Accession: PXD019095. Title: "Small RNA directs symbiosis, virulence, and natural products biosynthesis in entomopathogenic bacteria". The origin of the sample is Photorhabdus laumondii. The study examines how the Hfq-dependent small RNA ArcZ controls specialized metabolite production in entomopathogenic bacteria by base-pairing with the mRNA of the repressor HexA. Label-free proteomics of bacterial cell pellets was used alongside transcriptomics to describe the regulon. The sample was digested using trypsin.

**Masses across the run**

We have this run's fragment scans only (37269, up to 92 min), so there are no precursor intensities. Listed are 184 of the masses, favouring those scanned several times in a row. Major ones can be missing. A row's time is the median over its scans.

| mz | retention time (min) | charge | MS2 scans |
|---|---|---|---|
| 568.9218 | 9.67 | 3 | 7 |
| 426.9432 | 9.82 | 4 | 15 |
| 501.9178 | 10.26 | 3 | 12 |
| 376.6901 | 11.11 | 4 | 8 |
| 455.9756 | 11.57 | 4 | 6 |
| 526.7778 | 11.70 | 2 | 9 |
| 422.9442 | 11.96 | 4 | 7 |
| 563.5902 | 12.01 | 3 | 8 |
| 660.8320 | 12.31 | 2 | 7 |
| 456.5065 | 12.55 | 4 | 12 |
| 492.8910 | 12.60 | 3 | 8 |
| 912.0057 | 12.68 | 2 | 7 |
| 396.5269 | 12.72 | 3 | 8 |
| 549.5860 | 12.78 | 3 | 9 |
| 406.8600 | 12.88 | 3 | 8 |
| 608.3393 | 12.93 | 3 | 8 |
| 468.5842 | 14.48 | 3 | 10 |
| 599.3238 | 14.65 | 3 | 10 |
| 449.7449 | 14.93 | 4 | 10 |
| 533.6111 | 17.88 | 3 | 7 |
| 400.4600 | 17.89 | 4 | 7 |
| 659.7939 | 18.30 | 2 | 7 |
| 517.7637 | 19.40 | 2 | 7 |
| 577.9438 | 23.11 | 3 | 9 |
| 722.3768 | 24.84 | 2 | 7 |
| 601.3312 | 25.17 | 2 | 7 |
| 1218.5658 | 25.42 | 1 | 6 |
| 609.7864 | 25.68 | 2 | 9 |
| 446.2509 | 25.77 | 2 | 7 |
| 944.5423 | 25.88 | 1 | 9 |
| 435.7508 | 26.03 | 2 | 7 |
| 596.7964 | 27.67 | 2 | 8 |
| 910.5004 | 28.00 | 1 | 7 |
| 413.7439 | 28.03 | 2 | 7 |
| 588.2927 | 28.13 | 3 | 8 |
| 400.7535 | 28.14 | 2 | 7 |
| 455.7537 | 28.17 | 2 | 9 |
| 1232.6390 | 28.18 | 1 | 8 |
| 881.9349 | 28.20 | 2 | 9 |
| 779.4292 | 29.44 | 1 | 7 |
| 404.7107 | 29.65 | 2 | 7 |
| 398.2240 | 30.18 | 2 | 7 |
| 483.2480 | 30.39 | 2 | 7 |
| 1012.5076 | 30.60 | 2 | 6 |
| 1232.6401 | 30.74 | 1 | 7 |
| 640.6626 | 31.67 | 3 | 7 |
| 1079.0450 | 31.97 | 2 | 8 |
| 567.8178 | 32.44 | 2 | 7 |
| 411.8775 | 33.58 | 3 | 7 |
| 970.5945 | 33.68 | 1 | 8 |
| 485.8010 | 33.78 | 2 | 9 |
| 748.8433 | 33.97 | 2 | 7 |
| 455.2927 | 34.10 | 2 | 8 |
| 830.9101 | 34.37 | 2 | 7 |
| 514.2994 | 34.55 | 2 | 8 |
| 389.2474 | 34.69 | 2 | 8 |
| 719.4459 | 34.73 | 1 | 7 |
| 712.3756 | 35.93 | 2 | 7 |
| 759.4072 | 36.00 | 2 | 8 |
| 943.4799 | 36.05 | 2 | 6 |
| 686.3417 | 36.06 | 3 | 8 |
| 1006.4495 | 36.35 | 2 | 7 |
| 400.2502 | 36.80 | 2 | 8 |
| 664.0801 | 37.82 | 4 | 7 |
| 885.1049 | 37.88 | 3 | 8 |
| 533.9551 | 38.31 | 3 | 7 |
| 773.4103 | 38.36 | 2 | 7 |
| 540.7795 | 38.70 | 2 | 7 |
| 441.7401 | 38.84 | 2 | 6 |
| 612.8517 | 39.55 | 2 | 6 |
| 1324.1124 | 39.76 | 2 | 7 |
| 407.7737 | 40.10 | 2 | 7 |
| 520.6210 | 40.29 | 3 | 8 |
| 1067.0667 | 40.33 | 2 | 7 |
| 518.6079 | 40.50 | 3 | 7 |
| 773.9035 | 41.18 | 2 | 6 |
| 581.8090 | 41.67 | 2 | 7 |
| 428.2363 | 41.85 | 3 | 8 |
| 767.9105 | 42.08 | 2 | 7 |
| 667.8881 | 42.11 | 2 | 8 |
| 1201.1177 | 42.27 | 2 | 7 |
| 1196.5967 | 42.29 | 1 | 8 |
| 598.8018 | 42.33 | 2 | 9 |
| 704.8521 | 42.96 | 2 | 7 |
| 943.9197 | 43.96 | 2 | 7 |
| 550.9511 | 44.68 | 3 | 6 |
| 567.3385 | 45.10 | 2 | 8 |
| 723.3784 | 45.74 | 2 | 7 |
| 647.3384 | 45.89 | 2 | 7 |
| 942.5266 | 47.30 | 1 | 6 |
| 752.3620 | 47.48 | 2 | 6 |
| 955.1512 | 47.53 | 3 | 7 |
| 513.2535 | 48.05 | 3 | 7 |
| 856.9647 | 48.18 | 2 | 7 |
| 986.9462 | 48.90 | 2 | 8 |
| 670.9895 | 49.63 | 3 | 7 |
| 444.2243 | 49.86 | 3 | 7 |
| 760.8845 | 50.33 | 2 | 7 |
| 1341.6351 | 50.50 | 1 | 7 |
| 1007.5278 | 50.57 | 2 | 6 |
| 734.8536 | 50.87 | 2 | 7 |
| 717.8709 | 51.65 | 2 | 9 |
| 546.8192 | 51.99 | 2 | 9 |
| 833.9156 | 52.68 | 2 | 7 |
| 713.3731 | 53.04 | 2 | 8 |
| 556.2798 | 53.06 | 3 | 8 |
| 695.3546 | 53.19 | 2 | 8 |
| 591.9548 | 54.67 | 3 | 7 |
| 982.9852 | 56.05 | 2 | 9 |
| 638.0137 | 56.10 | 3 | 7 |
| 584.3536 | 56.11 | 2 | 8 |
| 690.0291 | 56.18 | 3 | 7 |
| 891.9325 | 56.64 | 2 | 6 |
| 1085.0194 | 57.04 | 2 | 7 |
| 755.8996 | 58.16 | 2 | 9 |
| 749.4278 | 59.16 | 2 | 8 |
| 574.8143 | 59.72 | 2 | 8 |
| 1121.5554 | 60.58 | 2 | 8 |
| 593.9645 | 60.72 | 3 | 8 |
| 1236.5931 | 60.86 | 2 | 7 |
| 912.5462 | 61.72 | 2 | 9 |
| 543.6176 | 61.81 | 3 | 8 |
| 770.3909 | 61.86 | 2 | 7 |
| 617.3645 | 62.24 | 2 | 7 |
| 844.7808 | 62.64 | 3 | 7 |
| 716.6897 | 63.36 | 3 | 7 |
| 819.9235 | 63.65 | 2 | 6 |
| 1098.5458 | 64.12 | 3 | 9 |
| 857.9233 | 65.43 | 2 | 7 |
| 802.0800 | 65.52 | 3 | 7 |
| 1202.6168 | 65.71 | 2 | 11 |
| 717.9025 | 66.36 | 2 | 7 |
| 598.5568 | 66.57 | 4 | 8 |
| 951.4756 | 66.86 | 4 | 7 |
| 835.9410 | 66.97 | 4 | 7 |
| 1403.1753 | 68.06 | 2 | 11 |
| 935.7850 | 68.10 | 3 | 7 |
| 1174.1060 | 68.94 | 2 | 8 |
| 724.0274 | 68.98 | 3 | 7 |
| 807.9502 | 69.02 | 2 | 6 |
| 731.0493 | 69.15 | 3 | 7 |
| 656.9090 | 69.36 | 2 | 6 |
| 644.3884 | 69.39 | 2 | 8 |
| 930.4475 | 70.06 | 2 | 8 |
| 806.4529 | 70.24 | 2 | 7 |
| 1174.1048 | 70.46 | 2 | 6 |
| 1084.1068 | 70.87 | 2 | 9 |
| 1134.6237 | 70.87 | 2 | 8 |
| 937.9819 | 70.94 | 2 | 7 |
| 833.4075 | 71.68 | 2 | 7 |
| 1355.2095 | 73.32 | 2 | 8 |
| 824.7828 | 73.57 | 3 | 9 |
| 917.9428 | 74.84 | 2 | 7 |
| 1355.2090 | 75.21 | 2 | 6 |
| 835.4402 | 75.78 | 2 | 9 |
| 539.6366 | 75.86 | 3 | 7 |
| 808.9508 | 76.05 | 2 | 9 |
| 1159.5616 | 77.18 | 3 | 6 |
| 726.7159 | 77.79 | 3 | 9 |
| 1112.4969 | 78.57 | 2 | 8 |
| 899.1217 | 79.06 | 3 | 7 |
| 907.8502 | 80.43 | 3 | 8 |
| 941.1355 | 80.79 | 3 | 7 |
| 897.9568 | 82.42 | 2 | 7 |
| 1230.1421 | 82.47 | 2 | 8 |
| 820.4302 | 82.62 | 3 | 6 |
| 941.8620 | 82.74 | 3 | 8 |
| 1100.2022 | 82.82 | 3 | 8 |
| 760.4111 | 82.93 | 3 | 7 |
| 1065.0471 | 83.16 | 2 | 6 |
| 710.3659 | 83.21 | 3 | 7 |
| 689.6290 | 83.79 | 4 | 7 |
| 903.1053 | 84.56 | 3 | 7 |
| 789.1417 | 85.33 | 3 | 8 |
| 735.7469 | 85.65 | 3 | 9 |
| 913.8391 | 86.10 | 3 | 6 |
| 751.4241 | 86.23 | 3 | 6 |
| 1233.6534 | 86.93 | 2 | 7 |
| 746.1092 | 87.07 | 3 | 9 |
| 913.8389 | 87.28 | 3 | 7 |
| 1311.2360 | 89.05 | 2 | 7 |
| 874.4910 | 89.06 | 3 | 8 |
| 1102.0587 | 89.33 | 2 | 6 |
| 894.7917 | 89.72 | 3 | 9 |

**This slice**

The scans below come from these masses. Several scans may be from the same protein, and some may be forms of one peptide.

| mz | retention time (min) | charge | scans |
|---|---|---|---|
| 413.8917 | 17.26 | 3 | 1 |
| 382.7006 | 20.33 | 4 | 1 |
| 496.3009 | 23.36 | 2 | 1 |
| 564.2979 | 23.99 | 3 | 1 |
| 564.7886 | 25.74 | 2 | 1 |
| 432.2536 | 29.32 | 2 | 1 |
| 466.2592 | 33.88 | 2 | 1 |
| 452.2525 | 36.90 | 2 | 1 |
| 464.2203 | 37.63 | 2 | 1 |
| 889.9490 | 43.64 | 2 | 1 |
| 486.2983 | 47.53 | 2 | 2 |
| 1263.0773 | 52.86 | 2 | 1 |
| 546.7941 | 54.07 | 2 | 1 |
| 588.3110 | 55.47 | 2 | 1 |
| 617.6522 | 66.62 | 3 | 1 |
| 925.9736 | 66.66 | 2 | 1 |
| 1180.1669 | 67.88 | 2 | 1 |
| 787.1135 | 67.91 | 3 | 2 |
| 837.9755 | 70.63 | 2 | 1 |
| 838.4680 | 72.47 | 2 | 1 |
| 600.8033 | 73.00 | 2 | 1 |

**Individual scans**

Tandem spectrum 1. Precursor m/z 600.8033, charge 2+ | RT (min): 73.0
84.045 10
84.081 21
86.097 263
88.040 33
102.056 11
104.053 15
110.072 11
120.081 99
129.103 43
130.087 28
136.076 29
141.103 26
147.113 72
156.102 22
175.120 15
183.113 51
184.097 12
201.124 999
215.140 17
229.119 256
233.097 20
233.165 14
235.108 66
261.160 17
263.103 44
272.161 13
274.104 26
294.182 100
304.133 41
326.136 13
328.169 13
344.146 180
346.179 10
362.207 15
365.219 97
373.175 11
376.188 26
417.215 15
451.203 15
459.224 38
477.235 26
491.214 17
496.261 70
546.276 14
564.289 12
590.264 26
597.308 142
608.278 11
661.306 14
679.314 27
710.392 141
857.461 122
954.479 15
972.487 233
Interpretation: DLDFLTMAFK 0.99
Source protein: Regulatory protein RecX (GPY51_20635, A0A6L9JU29)
Peak identities:
y1 147.11
y2 294.18
y3 365.22
y4 496.26
y5 597.31
y6 710.39
y7 857.46
y8 972.49
b2 229.12
b3 344.15
b4 491.21
y1-18 129.10
y1-17 130.09
y8-18 954.48
b3-18 326.14
a1 88.04
a2 201.12
LT internal 215.14
TM internal 233.10
FL-28 internal 233.17
DF-28 internal 235.11
FL internal 261.16
DF internal 263.10
TMA internal 304.13
LTM-18 internal 328.17
LTM internal 346.18
FLT internal 362.21
LDF internal 376.19
LTMA internal 417.22
TMAF internal 451.20
DFLT internal 477.24
K-17 immonium 84.08
L/I immonium 86.10
M immonium 104.05
F immonium 120.08

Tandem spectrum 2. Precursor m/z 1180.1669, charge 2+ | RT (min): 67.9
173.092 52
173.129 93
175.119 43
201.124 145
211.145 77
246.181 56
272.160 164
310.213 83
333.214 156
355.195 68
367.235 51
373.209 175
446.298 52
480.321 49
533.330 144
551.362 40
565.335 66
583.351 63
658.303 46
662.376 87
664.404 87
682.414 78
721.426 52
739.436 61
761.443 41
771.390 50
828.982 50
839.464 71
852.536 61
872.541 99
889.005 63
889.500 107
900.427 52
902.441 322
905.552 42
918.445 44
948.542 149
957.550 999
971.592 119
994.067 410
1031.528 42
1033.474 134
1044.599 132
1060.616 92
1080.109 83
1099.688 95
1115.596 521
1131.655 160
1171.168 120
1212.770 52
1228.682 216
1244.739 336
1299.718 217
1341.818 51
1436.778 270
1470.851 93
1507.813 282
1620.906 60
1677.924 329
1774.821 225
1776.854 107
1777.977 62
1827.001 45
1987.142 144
Interpretation: SIATPLVGIAHALPEQVESLSVK 0.99
Source protein: Regulatory protein RecX (GPY51_20635, A0A6L9JU29)
Peak identities:
y2 246.18
y3 333.21
y4 446.30
y5 533.33
y6 662.38
y7 761.44
y8 889.50
y10 1115.60
y11 1228.68
y12 1299.72
y13 1436.78
y14 1507.81
y15 1620.91
y16 1677.92
y16^2 839.46
y17^2 889.01
y19 1987.14
y19^2 994.07
y20^2 1044.60
y21^2 1080.11
b2 201.12
b3 272.16
b4 373.21
b6 583.35
b7 682.41
b8 739.44
b11 1060.62
b12 1131.66
b13 1244.74
b18 1827.00
b4-18 355.20
b6-18 565.34
b7-18 664.40
b8-18 721.43
b10-18 905.55
a2 173.13
prec-18^2 1171.17
AT internal 173.09
PL internal 211.15
PLV internal 310.21
PLVG internal 367.24
PLVGI internal 480.32
PLVGIA internal 551.36

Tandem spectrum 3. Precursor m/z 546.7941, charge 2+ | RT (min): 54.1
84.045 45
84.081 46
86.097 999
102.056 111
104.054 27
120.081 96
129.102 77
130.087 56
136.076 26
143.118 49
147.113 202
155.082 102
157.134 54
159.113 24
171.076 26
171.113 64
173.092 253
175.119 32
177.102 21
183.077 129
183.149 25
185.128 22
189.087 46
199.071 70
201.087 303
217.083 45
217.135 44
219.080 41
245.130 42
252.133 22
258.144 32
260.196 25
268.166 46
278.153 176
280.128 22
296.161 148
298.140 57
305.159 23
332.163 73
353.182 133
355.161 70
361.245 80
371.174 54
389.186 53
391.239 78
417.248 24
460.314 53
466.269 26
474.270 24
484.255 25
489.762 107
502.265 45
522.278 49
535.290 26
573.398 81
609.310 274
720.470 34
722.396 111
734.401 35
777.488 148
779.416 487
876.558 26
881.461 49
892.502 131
Interpretation: EALGLSMIMK 0.99
Source protein: Regulatory protein RecX (GPY51_20635, A0A6L9JU29)
Peak identities:
y1 147.11
y2 278.15
y3 391.24
y4 522.28
y5 609.31
y5^2 305.16
y6 722.40
y7 779.42
y8 892.50
b2 201.09
y1-18 129.10
y1-17 130.09
b2-18 183.08
b3-18 296.16
b4-18 353.18
b5-18 466.27
a1 102.06
a2 173.09
LG-28 internal 143.12
AL-28 internal 157.13
LG internal 171.11
AL internal 185.13
MI-28 internal 217.14
SM internal 219.08
MI internal 245.13
GLS internal 258.14
LSM internal 332.16
GLSM internal 389.19
E-18 immonium 84.05
K-17 immonium 84.08
L/I immonium 86.10
M immonium 104.05
Another precursor seems to contribute: ESVGFLVTIK/2 at m/z 546.82, with b2 217.08, y2 260.20, y3 361.25, y4 460.31, y5 573.40, y6 720.47, y7 777.49, y8 876.56

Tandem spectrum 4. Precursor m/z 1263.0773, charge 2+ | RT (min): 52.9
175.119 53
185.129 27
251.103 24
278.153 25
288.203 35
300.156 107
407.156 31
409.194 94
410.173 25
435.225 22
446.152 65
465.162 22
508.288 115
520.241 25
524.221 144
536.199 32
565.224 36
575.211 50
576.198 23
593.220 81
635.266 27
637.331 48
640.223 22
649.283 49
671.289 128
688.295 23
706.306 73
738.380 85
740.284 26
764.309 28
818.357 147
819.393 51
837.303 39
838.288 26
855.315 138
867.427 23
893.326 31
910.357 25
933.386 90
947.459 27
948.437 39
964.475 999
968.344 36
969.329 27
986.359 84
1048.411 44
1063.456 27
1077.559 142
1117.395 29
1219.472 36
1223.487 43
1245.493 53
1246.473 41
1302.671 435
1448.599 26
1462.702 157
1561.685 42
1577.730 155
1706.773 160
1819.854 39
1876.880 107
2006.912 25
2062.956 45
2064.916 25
Interpretation: AIDYGEGLEDC(+57.02)PQLPETEGYLR 0.99
Source protein: Regulatory protein RecX (GPY51_20635, A0A6L9JU29)
Peak identities:
y1 175.12
y2 288.20
y4 508.29
y5 637.33
y6 738.38
y7 867.43
y8 964.48
y9 1077.56
y11 1302.67
y12 1462.70
y13 1577.73
y14 1706.77
y15 1819.85
y16 1876.88
y18 2062.96
b2 185.13
b3 300.16
b5 520.24
b6 649.28
b7 706.31
b8 819.39
b9 948.44
b10 1063.46
b11 1223.49
b13 1448.60
b14 1561.69
b7-18 688.30
YGEG internal 407.16
DYGE internal 465.16

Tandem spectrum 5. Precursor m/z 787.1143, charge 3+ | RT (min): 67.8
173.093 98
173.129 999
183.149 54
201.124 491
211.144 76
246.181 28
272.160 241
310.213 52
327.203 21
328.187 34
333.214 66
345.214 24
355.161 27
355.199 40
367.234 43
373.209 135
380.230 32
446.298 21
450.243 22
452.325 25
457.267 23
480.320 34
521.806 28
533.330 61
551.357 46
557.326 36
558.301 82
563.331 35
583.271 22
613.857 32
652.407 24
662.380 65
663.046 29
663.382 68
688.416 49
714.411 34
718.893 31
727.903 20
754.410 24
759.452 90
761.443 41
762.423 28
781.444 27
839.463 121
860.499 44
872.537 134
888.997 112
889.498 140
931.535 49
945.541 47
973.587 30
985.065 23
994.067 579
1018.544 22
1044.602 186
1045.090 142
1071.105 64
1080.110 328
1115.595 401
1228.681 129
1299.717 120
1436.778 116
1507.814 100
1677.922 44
Same neutral mass as scan 2, in a different charge state and at about the same time. The peaks in common include scan 2's y12, y13, y14, y16, y16^2, y17^2, y19^2 and y21^2.
Interpretation: SIATPLVGIAHALPEQVESLSVK 0.99
Source protein: Regulatory protein RecX (GPY51_20635, A0A6L9JU29)
Peak identities:
y2 246.18
y3 333.21
y4 446.30
y5 533.33
y6 662.38
y7 761.44
y8 889.50
y9 1018.54
y10 1115.60
y10^2 558.30
y11 1228.68
y12 1299.72
y13 1436.78
y13^2 718.89
y14 1507.81
y14^2 754.41
y16 1677.92
y16^2 839.46
y17^2 889.00
y18^2 945.54
y19^2 994.07
y21^2 1080.11
b2 201.12
b3 272.16
b4 373.21
y19-18^2 985.07
y21-18^2 1071.11
b4-18 355.20
b11-18^2 521.81
b12-18^2 557.33
a2 173.13
a4 345.21
prec-17^3 781.44
AT internal 173.09
PL-28 internal 183.15
PL internal 211.14
PLV internal 310.21
PEQ internal 355.16
PLVG internal 367.23
PLVGI internal 480.32
PLVGIA internal 551.36
PEQVE internal 583.27

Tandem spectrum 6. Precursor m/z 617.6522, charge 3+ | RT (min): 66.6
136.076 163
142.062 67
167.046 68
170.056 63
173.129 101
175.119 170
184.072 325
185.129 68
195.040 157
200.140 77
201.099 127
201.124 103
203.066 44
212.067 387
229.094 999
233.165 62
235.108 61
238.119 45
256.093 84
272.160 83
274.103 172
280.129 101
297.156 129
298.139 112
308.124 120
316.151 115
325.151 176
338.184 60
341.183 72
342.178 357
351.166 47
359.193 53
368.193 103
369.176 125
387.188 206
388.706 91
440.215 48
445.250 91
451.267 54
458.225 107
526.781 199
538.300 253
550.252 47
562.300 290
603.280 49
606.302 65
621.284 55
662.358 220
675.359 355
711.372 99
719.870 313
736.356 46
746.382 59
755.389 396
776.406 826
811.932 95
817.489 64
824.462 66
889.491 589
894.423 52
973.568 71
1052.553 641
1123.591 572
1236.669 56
Interpretation: NNLADSLAYITHSYLR 0.99
Source protein: Regulatory protein RecX (GPY51_20635, A0A6L9JU29)
Peak identities:
y1 175.12
y3 451.27
y4 538.30
y5 675.36
y5^2 338.18
y6 776.41
y6^2 388.71
y7 889.49
y7^2 445.25
y8 1052.55
y8^2 526.78
y9 1123.59
y9^2 562.30
y10 1236.67
y11^2 662.36
y12^2 719.87
y13^2 755.39
y14^2 811.93
b2 229.09
b3 342.18
y13-18^2 746.38
b2-17 212.07
b3-17 325.15
a2 201.10
SL-28 internal 173.13
LA internal 185.13
SL internal 201.12
DS internal 203.07
AY internal 235.11
ADS-18 internal 256.09
SLA internal 272.16
ADS internal 274.10
DSL-18 internal 298.14
DSL internal 316.15
LADS internal 387.19
Y immonium 136.08

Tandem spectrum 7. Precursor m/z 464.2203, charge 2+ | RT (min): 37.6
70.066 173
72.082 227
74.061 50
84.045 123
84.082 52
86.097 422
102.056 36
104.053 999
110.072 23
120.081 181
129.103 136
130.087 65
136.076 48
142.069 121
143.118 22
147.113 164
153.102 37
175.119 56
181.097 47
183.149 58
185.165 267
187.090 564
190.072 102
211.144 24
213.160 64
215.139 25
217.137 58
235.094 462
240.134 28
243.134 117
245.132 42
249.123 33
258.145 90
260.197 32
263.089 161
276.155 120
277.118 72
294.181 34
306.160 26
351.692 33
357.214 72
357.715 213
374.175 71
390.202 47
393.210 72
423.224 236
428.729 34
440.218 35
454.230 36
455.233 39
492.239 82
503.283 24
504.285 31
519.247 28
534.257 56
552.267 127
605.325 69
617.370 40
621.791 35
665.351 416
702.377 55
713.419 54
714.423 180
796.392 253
Interpretation: MMLEFEK 0.99
Source protein: Regulatory protein RecX (GPY51_20635, A0A6L9JU29)
Peak identities:
y1 147.11
y2 276.16
y3 423.22
y4 552.27
y5 665.35
y6 796.39
b2 263.09
y1-18 129.10
y1-17 130.09
y2-18 258.15
y4-18 534.26
a2 235.09
LE-28 internal 215.14
ML-28 internal 217.14
LE internal 243.13
ML internal 245.13
EF-28 internal 249.12
EF internal 277.12
MLE internal 374.18
LEF internal 390.20
LEFE internal 519.25
E-18 immonium 84.05
K-17 immonium 84.08
L/I immonium 86.10
E immonium 102.06
M immonium 104.05
F immonium 120.08

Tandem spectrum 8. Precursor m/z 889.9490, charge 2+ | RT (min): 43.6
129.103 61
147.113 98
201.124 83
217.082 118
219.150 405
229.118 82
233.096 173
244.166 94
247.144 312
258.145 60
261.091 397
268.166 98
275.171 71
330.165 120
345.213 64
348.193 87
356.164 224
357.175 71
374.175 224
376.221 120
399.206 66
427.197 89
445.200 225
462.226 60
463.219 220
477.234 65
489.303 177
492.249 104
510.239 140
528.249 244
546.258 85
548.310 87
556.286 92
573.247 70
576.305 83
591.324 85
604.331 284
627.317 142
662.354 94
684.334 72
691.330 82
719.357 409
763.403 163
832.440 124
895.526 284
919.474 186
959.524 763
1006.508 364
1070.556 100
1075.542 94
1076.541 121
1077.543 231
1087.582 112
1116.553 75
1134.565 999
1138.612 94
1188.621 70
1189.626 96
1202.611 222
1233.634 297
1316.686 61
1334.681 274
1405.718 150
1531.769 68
Interpretation: EMLATVGASSLNDLTQK with an M+1 precursor 0.90
Source protein: Glycine dehydrogenase (decarboxylating) (gcvP, Q7N199)
Peak identities:
y1 147.11
y2 275.17
y3 376.22
y4 489.30
y5 604.33
b2 261.09
b3 374.18
b5 546.26
y1-18 129.10
y2-17 258.15
y11-17 1116.55
b3-18 356.16
b4-18 427.20
b5-18 528.25
b6-18 627.32
b7-18 684.33
a2 233.10
DLT internal 330.17

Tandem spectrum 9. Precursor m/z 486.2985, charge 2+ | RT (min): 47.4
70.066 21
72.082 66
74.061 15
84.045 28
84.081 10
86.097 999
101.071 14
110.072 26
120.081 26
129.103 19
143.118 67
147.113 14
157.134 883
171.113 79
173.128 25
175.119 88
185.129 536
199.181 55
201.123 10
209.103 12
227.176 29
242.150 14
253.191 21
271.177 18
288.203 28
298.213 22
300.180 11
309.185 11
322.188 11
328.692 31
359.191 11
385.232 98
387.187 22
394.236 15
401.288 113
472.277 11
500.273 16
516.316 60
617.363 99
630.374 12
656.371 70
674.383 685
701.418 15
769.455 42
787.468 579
Interpretation: ALLGTDILR 0.99
Source protein: Regulatory protein RecX (GPY51_20635, A0A6L9JU29)
Peak identities:
y1 175.12
y2 288.20
y3 401.29
y4 516.32
y5 617.36
y5^2 309.19
y6 674.38
y7 787.47
y7^2 394.24
b2 185.13
b3 298.21
y2-17 271.18
y5-18^2 300.18
y6-18 656.37
y6-18^2 328.69
y7-18 769.46
y7-18^2 385.23
a2 157.13
LG-28 internal 143.12
LG internal 171.11
LL-28 internal 199.18
LL internal 227.18
LGTD internal 387.19
T immonium 74.06
L/I immonium 86.10

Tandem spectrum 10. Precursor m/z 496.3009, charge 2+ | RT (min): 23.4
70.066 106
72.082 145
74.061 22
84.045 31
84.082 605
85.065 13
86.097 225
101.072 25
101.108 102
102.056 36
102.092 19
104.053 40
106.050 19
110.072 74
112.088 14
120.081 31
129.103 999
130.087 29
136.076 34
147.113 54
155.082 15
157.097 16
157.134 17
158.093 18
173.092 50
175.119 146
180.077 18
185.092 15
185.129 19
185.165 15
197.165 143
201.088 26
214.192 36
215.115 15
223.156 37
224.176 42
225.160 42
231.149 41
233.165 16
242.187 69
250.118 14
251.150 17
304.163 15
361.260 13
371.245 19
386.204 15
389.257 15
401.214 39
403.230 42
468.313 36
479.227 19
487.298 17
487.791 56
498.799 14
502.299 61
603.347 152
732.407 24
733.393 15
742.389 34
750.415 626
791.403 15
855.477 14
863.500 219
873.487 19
Interpretation: KIFTVVER 0.99
Source protein: Regulatory protein RecX (GPY51_20635, A0A6L9JU29)
Peak identities:
y1 175.12
y2 304.16
y3 403.23
y4 502.30
y5 603.35
y6 750.42
y7 863.50
b2 242.19
b3 389.26
y1-17 158.09
y3-17 386.20
y6-18 732.41
y6-17 733.39
b2-18 224.18
b2-17 225.16
b3-18 371.25
a1 101.11
a2 214.19
a3 361.26
prec-18^2 487.30
prec-17^2 487.79
V immonium 72.08
T immonium 74.06
E-18 immonium 84.05
K-17 immonium 84.08
L/I immonium 86.10
E immonium 102.06
R-17 immonium 112.09
F immonium 120.08

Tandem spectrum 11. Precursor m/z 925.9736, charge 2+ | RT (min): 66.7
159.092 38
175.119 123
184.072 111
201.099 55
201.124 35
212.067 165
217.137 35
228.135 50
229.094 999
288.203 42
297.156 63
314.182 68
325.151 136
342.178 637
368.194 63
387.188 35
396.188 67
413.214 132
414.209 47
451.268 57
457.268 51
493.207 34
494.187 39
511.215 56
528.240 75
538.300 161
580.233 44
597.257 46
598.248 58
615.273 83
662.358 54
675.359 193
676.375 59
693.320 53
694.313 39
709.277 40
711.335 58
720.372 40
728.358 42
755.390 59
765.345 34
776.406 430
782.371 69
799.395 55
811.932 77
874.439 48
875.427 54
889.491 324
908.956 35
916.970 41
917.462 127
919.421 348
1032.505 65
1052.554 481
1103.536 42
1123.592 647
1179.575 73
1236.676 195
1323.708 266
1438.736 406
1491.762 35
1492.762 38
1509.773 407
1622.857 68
Same neutral mass as scan 6, at another charge and at about the same time. Shared peaks include that scan's y6, y7, y8, y9, y10, y11^2, y13^2 and y14^2.
Interpretation: NNLADSLAYITHSYLR 0.99
Source protein: Regulatory protein RecX (GPY51_20635, A0A6L9JU29)
Peak identities:
y1 175.12
y2 288.20
y3 451.27
y4 538.30
y5 675.36
y6 776.41
y7 889.49
y8 1052.55
y9 1123.59
y10 1236.68
y11 1323.71
y11^2 662.36
y12 1438.74
y13 1509.77
y13^2 755.39
y14 1622.86
y14^2 811.93
b2 229.09
b3 342.18
b4 413.21
b5 528.24
b6 615.27
b7 728.36
b8 799.40
b14^2 782.37
y13-18 1491.76
b2-17 212.07
b3-17 325.15
b4-17 396.19
b5-17 511.22
b6-17 598.25
b7-17 711.34
a2 201.10
a3 314.18
prec-18^2 916.97
prec-17^2 917.46
SL internal 201.12
NL internal 228.14
LADS internal 387.19
y13-18 isotope 1492.76

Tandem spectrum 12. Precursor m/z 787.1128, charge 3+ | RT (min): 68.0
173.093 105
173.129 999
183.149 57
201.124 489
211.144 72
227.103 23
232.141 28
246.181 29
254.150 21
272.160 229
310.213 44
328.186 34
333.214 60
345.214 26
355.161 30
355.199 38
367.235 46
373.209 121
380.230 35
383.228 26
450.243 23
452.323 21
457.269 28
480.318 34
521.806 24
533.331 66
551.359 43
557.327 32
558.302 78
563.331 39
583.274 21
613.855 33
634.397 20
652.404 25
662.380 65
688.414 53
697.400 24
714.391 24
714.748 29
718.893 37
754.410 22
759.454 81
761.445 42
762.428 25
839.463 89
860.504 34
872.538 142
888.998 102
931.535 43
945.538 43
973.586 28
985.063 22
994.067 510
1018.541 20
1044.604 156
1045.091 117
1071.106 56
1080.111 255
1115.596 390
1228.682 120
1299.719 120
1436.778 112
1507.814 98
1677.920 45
The same neutral mass as scan 2, in a different charge state and at about the same time. The peaks in common include that scan's y12, y13, y14, y16, y16^2, y17^2, y19^2 and y21^2.
Interpretation: SIATPLVGIAHALPEQVESLSVK 0.99
Source protein: Regulatory protein RecX (GPY51_20635, A0A6L9JU29)
Peak identities:
y2 246.18
y3 333.21
y5 533.33
y6 662.38
y7 761.45
y9 1018.54
y10 1115.60
y10^2 558.30
y11 1228.68
y12 1299.72
y13 1436.78
y13^2 718.89
y14 1507.81
y14^2 754.41
y16 1677.92
y16^2 839.46
y17^2 889.00
y18^2 945.54
y19^2 994.07
y21^2 1080.11
b2 201.12
b3 272.16
b4 373.21
y19-18^2 985.06
y21-18^2 1071.11
b3-18 254.15
b4-18 355.20
b11-18^2 521.81
b12-18^2 557.33
a2 173.13
a4 345.21
AT internal 173.09
PL-28 internal 183.15
PL internal 211.14
PE internal 227.10
PLV internal 310.21
PEQ internal 355.16
PLVG internal 367.24
IATP internal 383.23
PLVGI internal 480.32
PLVGIA internal 551.36
PEQVE internal 583.27

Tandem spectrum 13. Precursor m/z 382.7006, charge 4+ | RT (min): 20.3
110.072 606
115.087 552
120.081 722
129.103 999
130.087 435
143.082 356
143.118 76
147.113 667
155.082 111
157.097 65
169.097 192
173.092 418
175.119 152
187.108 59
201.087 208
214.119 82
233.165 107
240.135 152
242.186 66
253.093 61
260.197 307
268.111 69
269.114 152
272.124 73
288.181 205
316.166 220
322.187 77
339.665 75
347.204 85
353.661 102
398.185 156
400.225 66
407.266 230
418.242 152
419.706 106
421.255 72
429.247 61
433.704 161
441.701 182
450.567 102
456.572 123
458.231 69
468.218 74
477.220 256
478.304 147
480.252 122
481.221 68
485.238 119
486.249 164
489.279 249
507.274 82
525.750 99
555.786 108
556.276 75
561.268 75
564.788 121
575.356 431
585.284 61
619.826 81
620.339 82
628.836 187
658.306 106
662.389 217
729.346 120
Interpretation: AAEKDVDHSPAFLK 0.99
Source protein: Regulatory protein RecX (GPY51_20635, A0A6L9JU29)
Peak identities:
y1 147.11
y2 260.20
y3 407.27
y4 478.30
y5 575.36
y5^2 288.18
y6 662.39
y9^2 507.27
y10^2 564.79
y11^2 628.84
y13^3 486.25
b2 143.08
b3 272.12
b7 729.35
b8^2 433.70
b9^2 477.22
b10^2 525.75
b11^2 561.27
y1-18 129.10
y1-17 130.09
y2-18 242.19
y10-18^2 555.79
y10-17^2 556.28
y11-18^2 619.83
b9-18^2 468.22
a2 115.09
PA internal 169.10
AE-28 internal 173.09
AE internal 201.09
DH internal 253.09
PAF internal 316.17
PAFL internal 429.25
KDVD internal 458.23
H immonium 110.07
F immonium 120.08

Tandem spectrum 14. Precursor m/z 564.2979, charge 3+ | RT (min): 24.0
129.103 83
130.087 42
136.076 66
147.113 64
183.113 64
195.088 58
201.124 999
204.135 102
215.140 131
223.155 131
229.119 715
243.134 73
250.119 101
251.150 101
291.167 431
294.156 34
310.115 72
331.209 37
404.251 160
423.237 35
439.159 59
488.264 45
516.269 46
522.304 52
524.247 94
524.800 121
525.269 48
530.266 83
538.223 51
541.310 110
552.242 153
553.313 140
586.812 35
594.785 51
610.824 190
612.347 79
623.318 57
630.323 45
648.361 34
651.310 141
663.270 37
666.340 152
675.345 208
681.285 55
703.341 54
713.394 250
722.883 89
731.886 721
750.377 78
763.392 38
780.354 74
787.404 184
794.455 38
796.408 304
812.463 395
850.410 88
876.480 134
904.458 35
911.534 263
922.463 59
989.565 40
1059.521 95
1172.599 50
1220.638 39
Interpretation: no reliable match

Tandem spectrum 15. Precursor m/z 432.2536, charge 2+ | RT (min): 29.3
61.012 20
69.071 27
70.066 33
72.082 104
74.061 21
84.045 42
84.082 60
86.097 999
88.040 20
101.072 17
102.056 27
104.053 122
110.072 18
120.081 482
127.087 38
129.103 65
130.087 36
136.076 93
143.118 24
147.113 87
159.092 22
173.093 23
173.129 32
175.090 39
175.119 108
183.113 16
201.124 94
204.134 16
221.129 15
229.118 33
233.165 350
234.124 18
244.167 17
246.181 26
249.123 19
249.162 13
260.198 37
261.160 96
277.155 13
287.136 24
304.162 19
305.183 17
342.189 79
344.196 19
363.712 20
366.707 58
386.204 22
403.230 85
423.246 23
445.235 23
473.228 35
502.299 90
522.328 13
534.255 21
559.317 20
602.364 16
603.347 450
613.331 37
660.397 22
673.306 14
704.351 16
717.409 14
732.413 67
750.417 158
Against scan 10, the neutral mass is about 128.09 Da lighter. Shared peaks include that scan's y1, y2, y3, y4, y5 and y6. Moved by the same mass: scan 10's b3 to 261.16 (b2 here).
Interpretation: IFTVVER 0.99
Source protein: Regulatory protein RecX (GPY51_20635, A0A6L9JU29)
Peak identities:
y1 175.12
y2 304.16
y3 403.23
y4 502.30
y5 603.35
y6 750.42
b2 261.16
y2-17 287.14
y3-17 386.20
y6-18^2 366.71
b3-18 344.20
a2 233.17
prec-18^2 423.25
TV-28 internal 173.13
TV-18 internal 183.11
TV internal 201.12
FT-28 internal 221.13
VE internal 229.12
FT internal 249.12
V immonium 72.08
T immonium 74.06
E-18 immonium 84.05
L/I immonium 86.10
E immonium 102.06
F immonium 120.08

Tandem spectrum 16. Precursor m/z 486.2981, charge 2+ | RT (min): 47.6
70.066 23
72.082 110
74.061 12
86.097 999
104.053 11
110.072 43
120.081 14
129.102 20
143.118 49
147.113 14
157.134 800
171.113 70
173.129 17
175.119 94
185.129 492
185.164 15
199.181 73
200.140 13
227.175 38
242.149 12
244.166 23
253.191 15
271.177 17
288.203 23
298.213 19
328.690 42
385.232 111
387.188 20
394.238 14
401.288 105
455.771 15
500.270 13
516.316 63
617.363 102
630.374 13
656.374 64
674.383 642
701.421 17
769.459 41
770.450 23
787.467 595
Same precursor as scan 9 and at about the same time. Shared peaks include scan 9's y1, y2, y3, y4, y5, y6, y7 and y7^2.
Interpretation: ALLGTDILR 0.99
Source protein: Regulatory protein RecX (GPY51_20635, A0A6L9JU29)
Peak identities:
y1 175.12
y2 288.20
y3 401.29
y4 516.32
y5 617.36
y6 674.38
y7 787.47
y7^2 394.24
b2 185.13
b3 298.21
y2-17 271.18
y6-18 656.37
y6-18^2 328.69
y7-18 769.46
y7-18^2 385.23
a2 157.13
LG-28 internal 143.12
LG internal 171.11
LL-28 internal 199.18
LL internal 227.18
LGTD internal 387.19
T immonium 74.06
L/I immonium 86.10
y7-18 isotope 770.45

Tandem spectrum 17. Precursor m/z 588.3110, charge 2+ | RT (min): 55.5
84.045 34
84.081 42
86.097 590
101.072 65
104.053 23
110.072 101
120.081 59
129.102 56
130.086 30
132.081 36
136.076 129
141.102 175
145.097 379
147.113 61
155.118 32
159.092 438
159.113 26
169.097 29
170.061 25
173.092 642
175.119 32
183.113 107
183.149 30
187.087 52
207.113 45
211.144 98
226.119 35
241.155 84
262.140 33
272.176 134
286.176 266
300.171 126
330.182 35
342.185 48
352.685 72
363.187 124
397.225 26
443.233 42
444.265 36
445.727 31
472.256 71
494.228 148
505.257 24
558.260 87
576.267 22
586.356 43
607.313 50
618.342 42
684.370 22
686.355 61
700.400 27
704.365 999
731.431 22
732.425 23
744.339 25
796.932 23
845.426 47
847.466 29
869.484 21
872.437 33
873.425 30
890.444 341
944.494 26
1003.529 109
Interpretation: TALWPLMTDK 0.99
Source protein: Regulatory protein RecX (GPY51_20635, A0A6L9JU29)
Peak identities:
y1 147.11
y2 262.14
y3 363.19
y4 494.23
y5 607.31
y6 704.37
y6^2 352.69
y7 890.44
y7^2 445.73
y8 1003.53
b2 173.09
b3 286.18
b4 472.26
y1-18 129.10
y1-17 130.09
y6-18 686.36
y7-18 872.44
y7-17 873.43
a2 145.10
a4 444.27
PL-28 internal 183.15
PL internal 211.14
LW-28 internal 272.18
LW internal 300.17
PLM internal 342.19
LWP internal 397.23
PLMT internal 443.23
PLMTD internal 558.26
K-17 immonium 84.08
L/I immonium 86.10
M immonium 104.05
W immonium 159.09

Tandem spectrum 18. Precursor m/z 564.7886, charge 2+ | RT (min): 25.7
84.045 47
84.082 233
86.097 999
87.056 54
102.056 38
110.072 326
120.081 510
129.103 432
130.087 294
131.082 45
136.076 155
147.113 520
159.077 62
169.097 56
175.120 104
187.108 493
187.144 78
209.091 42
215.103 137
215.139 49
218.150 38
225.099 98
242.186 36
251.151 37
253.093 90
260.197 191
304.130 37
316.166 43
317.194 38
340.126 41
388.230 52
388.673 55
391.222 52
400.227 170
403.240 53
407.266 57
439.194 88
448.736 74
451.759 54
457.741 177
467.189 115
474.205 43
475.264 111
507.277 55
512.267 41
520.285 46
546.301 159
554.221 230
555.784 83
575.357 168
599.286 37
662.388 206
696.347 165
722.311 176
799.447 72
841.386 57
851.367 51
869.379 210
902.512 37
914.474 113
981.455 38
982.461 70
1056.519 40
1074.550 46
Compared with scan 13, the neutral mass is about 399.21 Da lighter. Recurring here: scan 13's y1, y2, y3, y5, y6 and y9^2.
Interpretation: DVDHSPAFLK 0.99
Source protein: Regulatory protein RecX (GPY51_20635, A0A6L9JU29)
Peak identities:
y1 147.11
y2 260.20
y3 407.27
y5 575.36
y6 662.39
y7 799.45
y7^2 400.23
y8 914.47
y8^2 457.74
y9^2 507.28
b2 215.10
b4 467.19
b5 554.22
b7 722.31
b8 869.38
b9 982.46
y1-18 129.10
y1-17 130.09
y2-18 242.19
y7-18^2 391.22
y8-18^2 448.74
b8-18 851.37
a2 187.11
a4 439.19
a8 841.39
prec-18^2 555.78
PA internal 169.10
HS internal 225.10
DH internal 253.09
PAF internal 316.17
DHS internal 340.13
K-17 immonium 84.08
L/I immonium 86.10
H immonium 110.07
F immonium 120.08

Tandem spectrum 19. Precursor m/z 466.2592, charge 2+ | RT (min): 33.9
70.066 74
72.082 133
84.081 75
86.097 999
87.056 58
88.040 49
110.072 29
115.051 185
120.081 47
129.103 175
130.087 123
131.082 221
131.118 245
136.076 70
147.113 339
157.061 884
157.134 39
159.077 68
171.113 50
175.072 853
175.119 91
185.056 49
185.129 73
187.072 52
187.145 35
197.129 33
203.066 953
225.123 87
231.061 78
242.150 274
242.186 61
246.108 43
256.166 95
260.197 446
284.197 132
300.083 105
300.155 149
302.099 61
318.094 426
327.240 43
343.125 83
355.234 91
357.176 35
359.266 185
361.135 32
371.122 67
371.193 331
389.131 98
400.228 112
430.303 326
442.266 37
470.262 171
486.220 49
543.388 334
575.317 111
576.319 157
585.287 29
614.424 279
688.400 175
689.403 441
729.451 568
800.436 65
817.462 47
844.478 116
Interpretation: SDDALAVLK 0.99
Source protein: Regulatory protein RecX (GPY51_20635, A0A6L9JU29)
Peak identities:
y1 147.11
y2 260.20
y3 359.27
y4 430.30
y5 543.39
y6 614.42
y7 729.45
y8 844.48
b2 203.07
b3 318.09
b4 389.13
y1-18 129.10
y1-17 130.09
y2-18 242.19
b2-18 185.06
b3-18 300.08
b4-18 371.12
a2 175.07
a4 361.14
AL-28 internal 157.13
DA-28 internal 159.08
AV internal 171.11
AL internal 185.13
DA internal 187.07
DD internal 231.06
ALA internal 256.17
LAV internal 284.20
DAL internal 300.16
DDA internal 302.10
DALA internal 371.19
V immonium 72.08
K-17 immonium 84.08
L/I immonium 86.10
D immonium 88.04
Another precursor seems to contribute: LQLSALER/2 at m/z 465.28, with y1 175.12, b2 242.15, b3 355.23, b4 442.27, y5 575.32, y6 688.40

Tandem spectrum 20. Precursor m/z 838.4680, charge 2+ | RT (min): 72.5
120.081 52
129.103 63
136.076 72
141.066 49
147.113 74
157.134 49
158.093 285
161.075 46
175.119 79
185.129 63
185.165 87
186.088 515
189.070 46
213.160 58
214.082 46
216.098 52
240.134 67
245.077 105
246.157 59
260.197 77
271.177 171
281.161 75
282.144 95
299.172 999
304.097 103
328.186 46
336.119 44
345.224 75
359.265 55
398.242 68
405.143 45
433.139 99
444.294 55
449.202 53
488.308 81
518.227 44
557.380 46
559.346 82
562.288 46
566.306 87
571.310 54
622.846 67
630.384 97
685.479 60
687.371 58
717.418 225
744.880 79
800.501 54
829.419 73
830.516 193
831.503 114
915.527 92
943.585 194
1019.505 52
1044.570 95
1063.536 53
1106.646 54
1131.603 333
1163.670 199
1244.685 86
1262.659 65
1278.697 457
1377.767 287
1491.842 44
Interpretation: NALVN(+0.98)GYLLSAAEVLK 0.99
Source protein: Regulatory protein RecX (GPY51_20635, A0A6L9JU29)
Peak identities:
y1 147.11
y2 260.20
y3 359.27
y4 488.31
y5 559.35
y6 630.38
y7 717.42
y9 943.59
y10 1106.65
y11 1163.67
y12 1278.70
y13 1377.77
b2 186.09
b3 299.17
b4 398.24
y1-18 129.10
b3-18 281.16
b3-17 282.14
a2 158.09
a3 271.18
AL-28 internal 157.13
AL internal 185.13
LV-28 internal 185.17
LV internal 213.16
LVN(+0.98) internal 328.19
N(+0.98)GY internal 336.12
N(+0.98)GYL internal 449.20
Y immonium 136.08

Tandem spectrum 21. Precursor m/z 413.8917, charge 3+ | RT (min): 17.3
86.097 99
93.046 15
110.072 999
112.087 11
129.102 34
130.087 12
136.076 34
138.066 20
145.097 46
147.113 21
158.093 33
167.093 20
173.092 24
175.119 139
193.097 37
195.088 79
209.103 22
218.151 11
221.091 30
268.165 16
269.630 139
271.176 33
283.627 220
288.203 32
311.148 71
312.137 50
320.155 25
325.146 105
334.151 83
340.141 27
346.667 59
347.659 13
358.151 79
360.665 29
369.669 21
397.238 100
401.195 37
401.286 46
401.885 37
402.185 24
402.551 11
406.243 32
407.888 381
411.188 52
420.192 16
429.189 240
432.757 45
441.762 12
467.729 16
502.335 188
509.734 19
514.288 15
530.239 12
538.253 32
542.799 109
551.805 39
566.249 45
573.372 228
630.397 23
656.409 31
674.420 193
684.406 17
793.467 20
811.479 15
Interpretation: HGYAHTATLLR 0.99
Source protein: Regulatory protein RecX (GPY51_20635, A0A6L9JU29)
Peak identities:
y1 175.12
y2 288.20
y3 401.29
y4 502.34
y5 573.37
y6 674.42
y7 811.48
y7^2 406.24
y8^2 441.76
y10^2 551.81
b2 195.09
b3 358.15
b4 429.19
b5 566.25
b5^2 283.63
b6^2 334.15
b7^2 369.67
b8^2 420.19
y1-17 158.09
y2-17 271.18
y6-18 656.41
y7-18 793.47
y7-18^2 397.24
y8-18^2 432.76
y9-18^2 514.29
y10-18^2 542.80
b3-18 340.14
b6-18^2 325.15
b7-18^2 360.67
b9-18^2 467.73
a2 167.09
a4 401.20
a5 538.25
prec-18^3 407.89
TA-28 internal 145.10
TA internal 173.09
GY-28 internal 193.10
AH internal 209.10
GY internal 221.09
L/I immonium 86.10
H immonium 110.07
R-17 immonium 112.09
Y immonium 136.08

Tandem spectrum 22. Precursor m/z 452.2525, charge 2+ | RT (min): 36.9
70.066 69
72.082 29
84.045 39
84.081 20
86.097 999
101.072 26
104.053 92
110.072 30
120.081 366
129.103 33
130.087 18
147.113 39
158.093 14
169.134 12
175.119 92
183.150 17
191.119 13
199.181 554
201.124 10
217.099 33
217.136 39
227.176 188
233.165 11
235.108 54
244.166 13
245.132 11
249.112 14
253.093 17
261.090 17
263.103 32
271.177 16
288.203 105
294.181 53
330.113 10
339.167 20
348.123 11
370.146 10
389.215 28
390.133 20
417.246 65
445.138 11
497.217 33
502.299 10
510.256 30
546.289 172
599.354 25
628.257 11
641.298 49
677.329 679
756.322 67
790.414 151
Interpretation: LLMEELR 0.99
Source protein: Regulatory protein RecX (GPY51_20635, A0A6L9JU29)
Peak identities:
y1 175.12
y2 288.20
y3 417.25
y4 546.29
y5 677.33
y5^2 339.17
y6 790.41
b2 227.18
y1-17 158.09
y2-17 271.18
a2 199.18
LM-28 internal 217.14
LM internal 245.13
ME internal 261.09
MEE internal 390.13
E-18 immonium 84.05
L/I immonium 86.10
M immonium 104.05

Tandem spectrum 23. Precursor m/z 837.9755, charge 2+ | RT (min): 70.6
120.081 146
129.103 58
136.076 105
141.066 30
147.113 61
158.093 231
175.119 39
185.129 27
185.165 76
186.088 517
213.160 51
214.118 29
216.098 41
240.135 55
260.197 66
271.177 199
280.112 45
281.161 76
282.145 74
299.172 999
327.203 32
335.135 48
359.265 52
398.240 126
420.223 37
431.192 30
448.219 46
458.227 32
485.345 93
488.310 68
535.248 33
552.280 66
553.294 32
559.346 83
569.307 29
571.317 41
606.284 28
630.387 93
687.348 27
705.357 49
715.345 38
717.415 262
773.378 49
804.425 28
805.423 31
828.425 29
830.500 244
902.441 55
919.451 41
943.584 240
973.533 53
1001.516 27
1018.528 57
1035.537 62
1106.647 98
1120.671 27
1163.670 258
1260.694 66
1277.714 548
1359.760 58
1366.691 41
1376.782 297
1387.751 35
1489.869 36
Compared with scan 20, this peptide measures about 0.98 Da lighter. Shared peaks include scan 20's y3, y4, y5, y6, y7, y9, y10 and y11. Moved by the same mass: scan 20's y12 to 1277.71, y13 to 1376.78.
Interpretation: NALVNGYLLSAAEVLK 0.99
Source protein: Regulatory protein RecX (GPY51_20635, A0A6L9JU29)
Peak identities:
y1 147.11
y2 260.20
y3 359.27
y4 488.31
y5 559.35
y6 630.39
y7 717.42
y8 830.50
y9 943.58
y10 1106.65
y11 1163.67
y12 1277.71
y13 1376.78
y14 1489.87
b2 186.09
b3 299.17
b4 398.24
b6 569.31
y1-18 129.10
y12-17 1260.69
y13-17 1359.76
b3-18 281.16
b3-17 282.15
b6-17 552.28
b7-17 715.35
b8-17 828.43
a2 158.09
a3 271.18
AL internal 185.13
LV-28 internal 185.17
LV internal 213.16
VN internal 214.12
LVN internal 327.20
NGY internal 335.14
NGYL internal 448.22
Y immonium 136.08

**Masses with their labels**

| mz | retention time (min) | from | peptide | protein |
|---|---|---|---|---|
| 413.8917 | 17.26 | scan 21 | HGYAHTATLLR | Regulatory protein RecX (A0A6L9JU29) |
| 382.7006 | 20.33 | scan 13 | AAEKDVDHSPAFLK | Regulatory protein RecX (A0A6L9JU29) |
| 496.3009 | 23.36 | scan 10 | KIFTVVER | Regulatory protein RecX (A0A6L9JU29) |
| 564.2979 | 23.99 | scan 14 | unknown | - |
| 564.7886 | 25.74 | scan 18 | DVDHSPAFLK | Regulatory protein RecX (A0A6L9JU29) |
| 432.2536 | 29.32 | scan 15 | IFTVVER | Regulatory protein RecX (A0A6L9JU29) |
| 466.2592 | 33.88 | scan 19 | SDDALAVLK | Regulatory protein RecX (A0A6L9JU29) |
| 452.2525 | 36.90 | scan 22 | LLMEELR | Regulatory protein RecX (A0A6L9JU29) |
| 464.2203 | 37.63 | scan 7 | MMLEFEK | Regulatory protein RecX (A0A6L9JU29) |
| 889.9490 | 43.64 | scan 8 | EMLATVGASSLNDLTQK with an M+1 precursor | gcvP |
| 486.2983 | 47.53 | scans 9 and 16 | ALLGTDILR | Regulatory protein RecX (A0A6L9JU29) |
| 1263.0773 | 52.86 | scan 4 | AIDYGEGLEDC(+57.02)PQLPETEGYLR | Regulatory protein RecX (A0A6L9JU29) |
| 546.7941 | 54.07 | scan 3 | EALGLSMIMK | Regulatory protein RecX (A0A6L9JU29) |
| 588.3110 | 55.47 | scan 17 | TALWPLMTDK | Regulatory protein RecX (A0A6L9JU29) |
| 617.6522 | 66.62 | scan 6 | NNLADSLAYITHSYLR | Regulatory protein RecX (A0A6L9JU29) |
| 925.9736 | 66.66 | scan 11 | NNLADSLAYITHSYLR | Regulatory protein RecX (A0A6L9JU29) |
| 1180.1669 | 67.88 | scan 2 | SIATPLVGIAHALPEQVESLSVK | Regulatory protein RecX (A0A6L9JU29) |
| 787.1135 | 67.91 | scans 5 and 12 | SIATPLVGIAHALPEQVESLSVK | Regulatory protein RecX (A0A6L9JU29) |
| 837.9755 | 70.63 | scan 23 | NALVNGYLLSAAEVLK | Regulatory protein RecX (A0A6L9JU29) |
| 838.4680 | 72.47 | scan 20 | NALVN(+0.98)GYLLSAAEVLK | Regulatory protein RecX (A0A6L9JU29) |
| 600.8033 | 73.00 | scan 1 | DLDFLTMAFK | Regulatory protein RecX (A0A6L9JU29) |

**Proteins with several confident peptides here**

- Scans 1, 2, 3, 4, 5, 6, 7, 9, 10, 11, 12, 13, 15, 16, 17, 18, 19, 20, 21, 22 and 23: 16 peptides of Regulatory protein RecX (GPY51_20635, A0A6L9JU29). These scans cover residues 36-51, 82-111, 152-159, 173-181, 195-214, 230-245, 300-313, 346-361, 370-380, 406-427 and 437-446 of its 464 residues.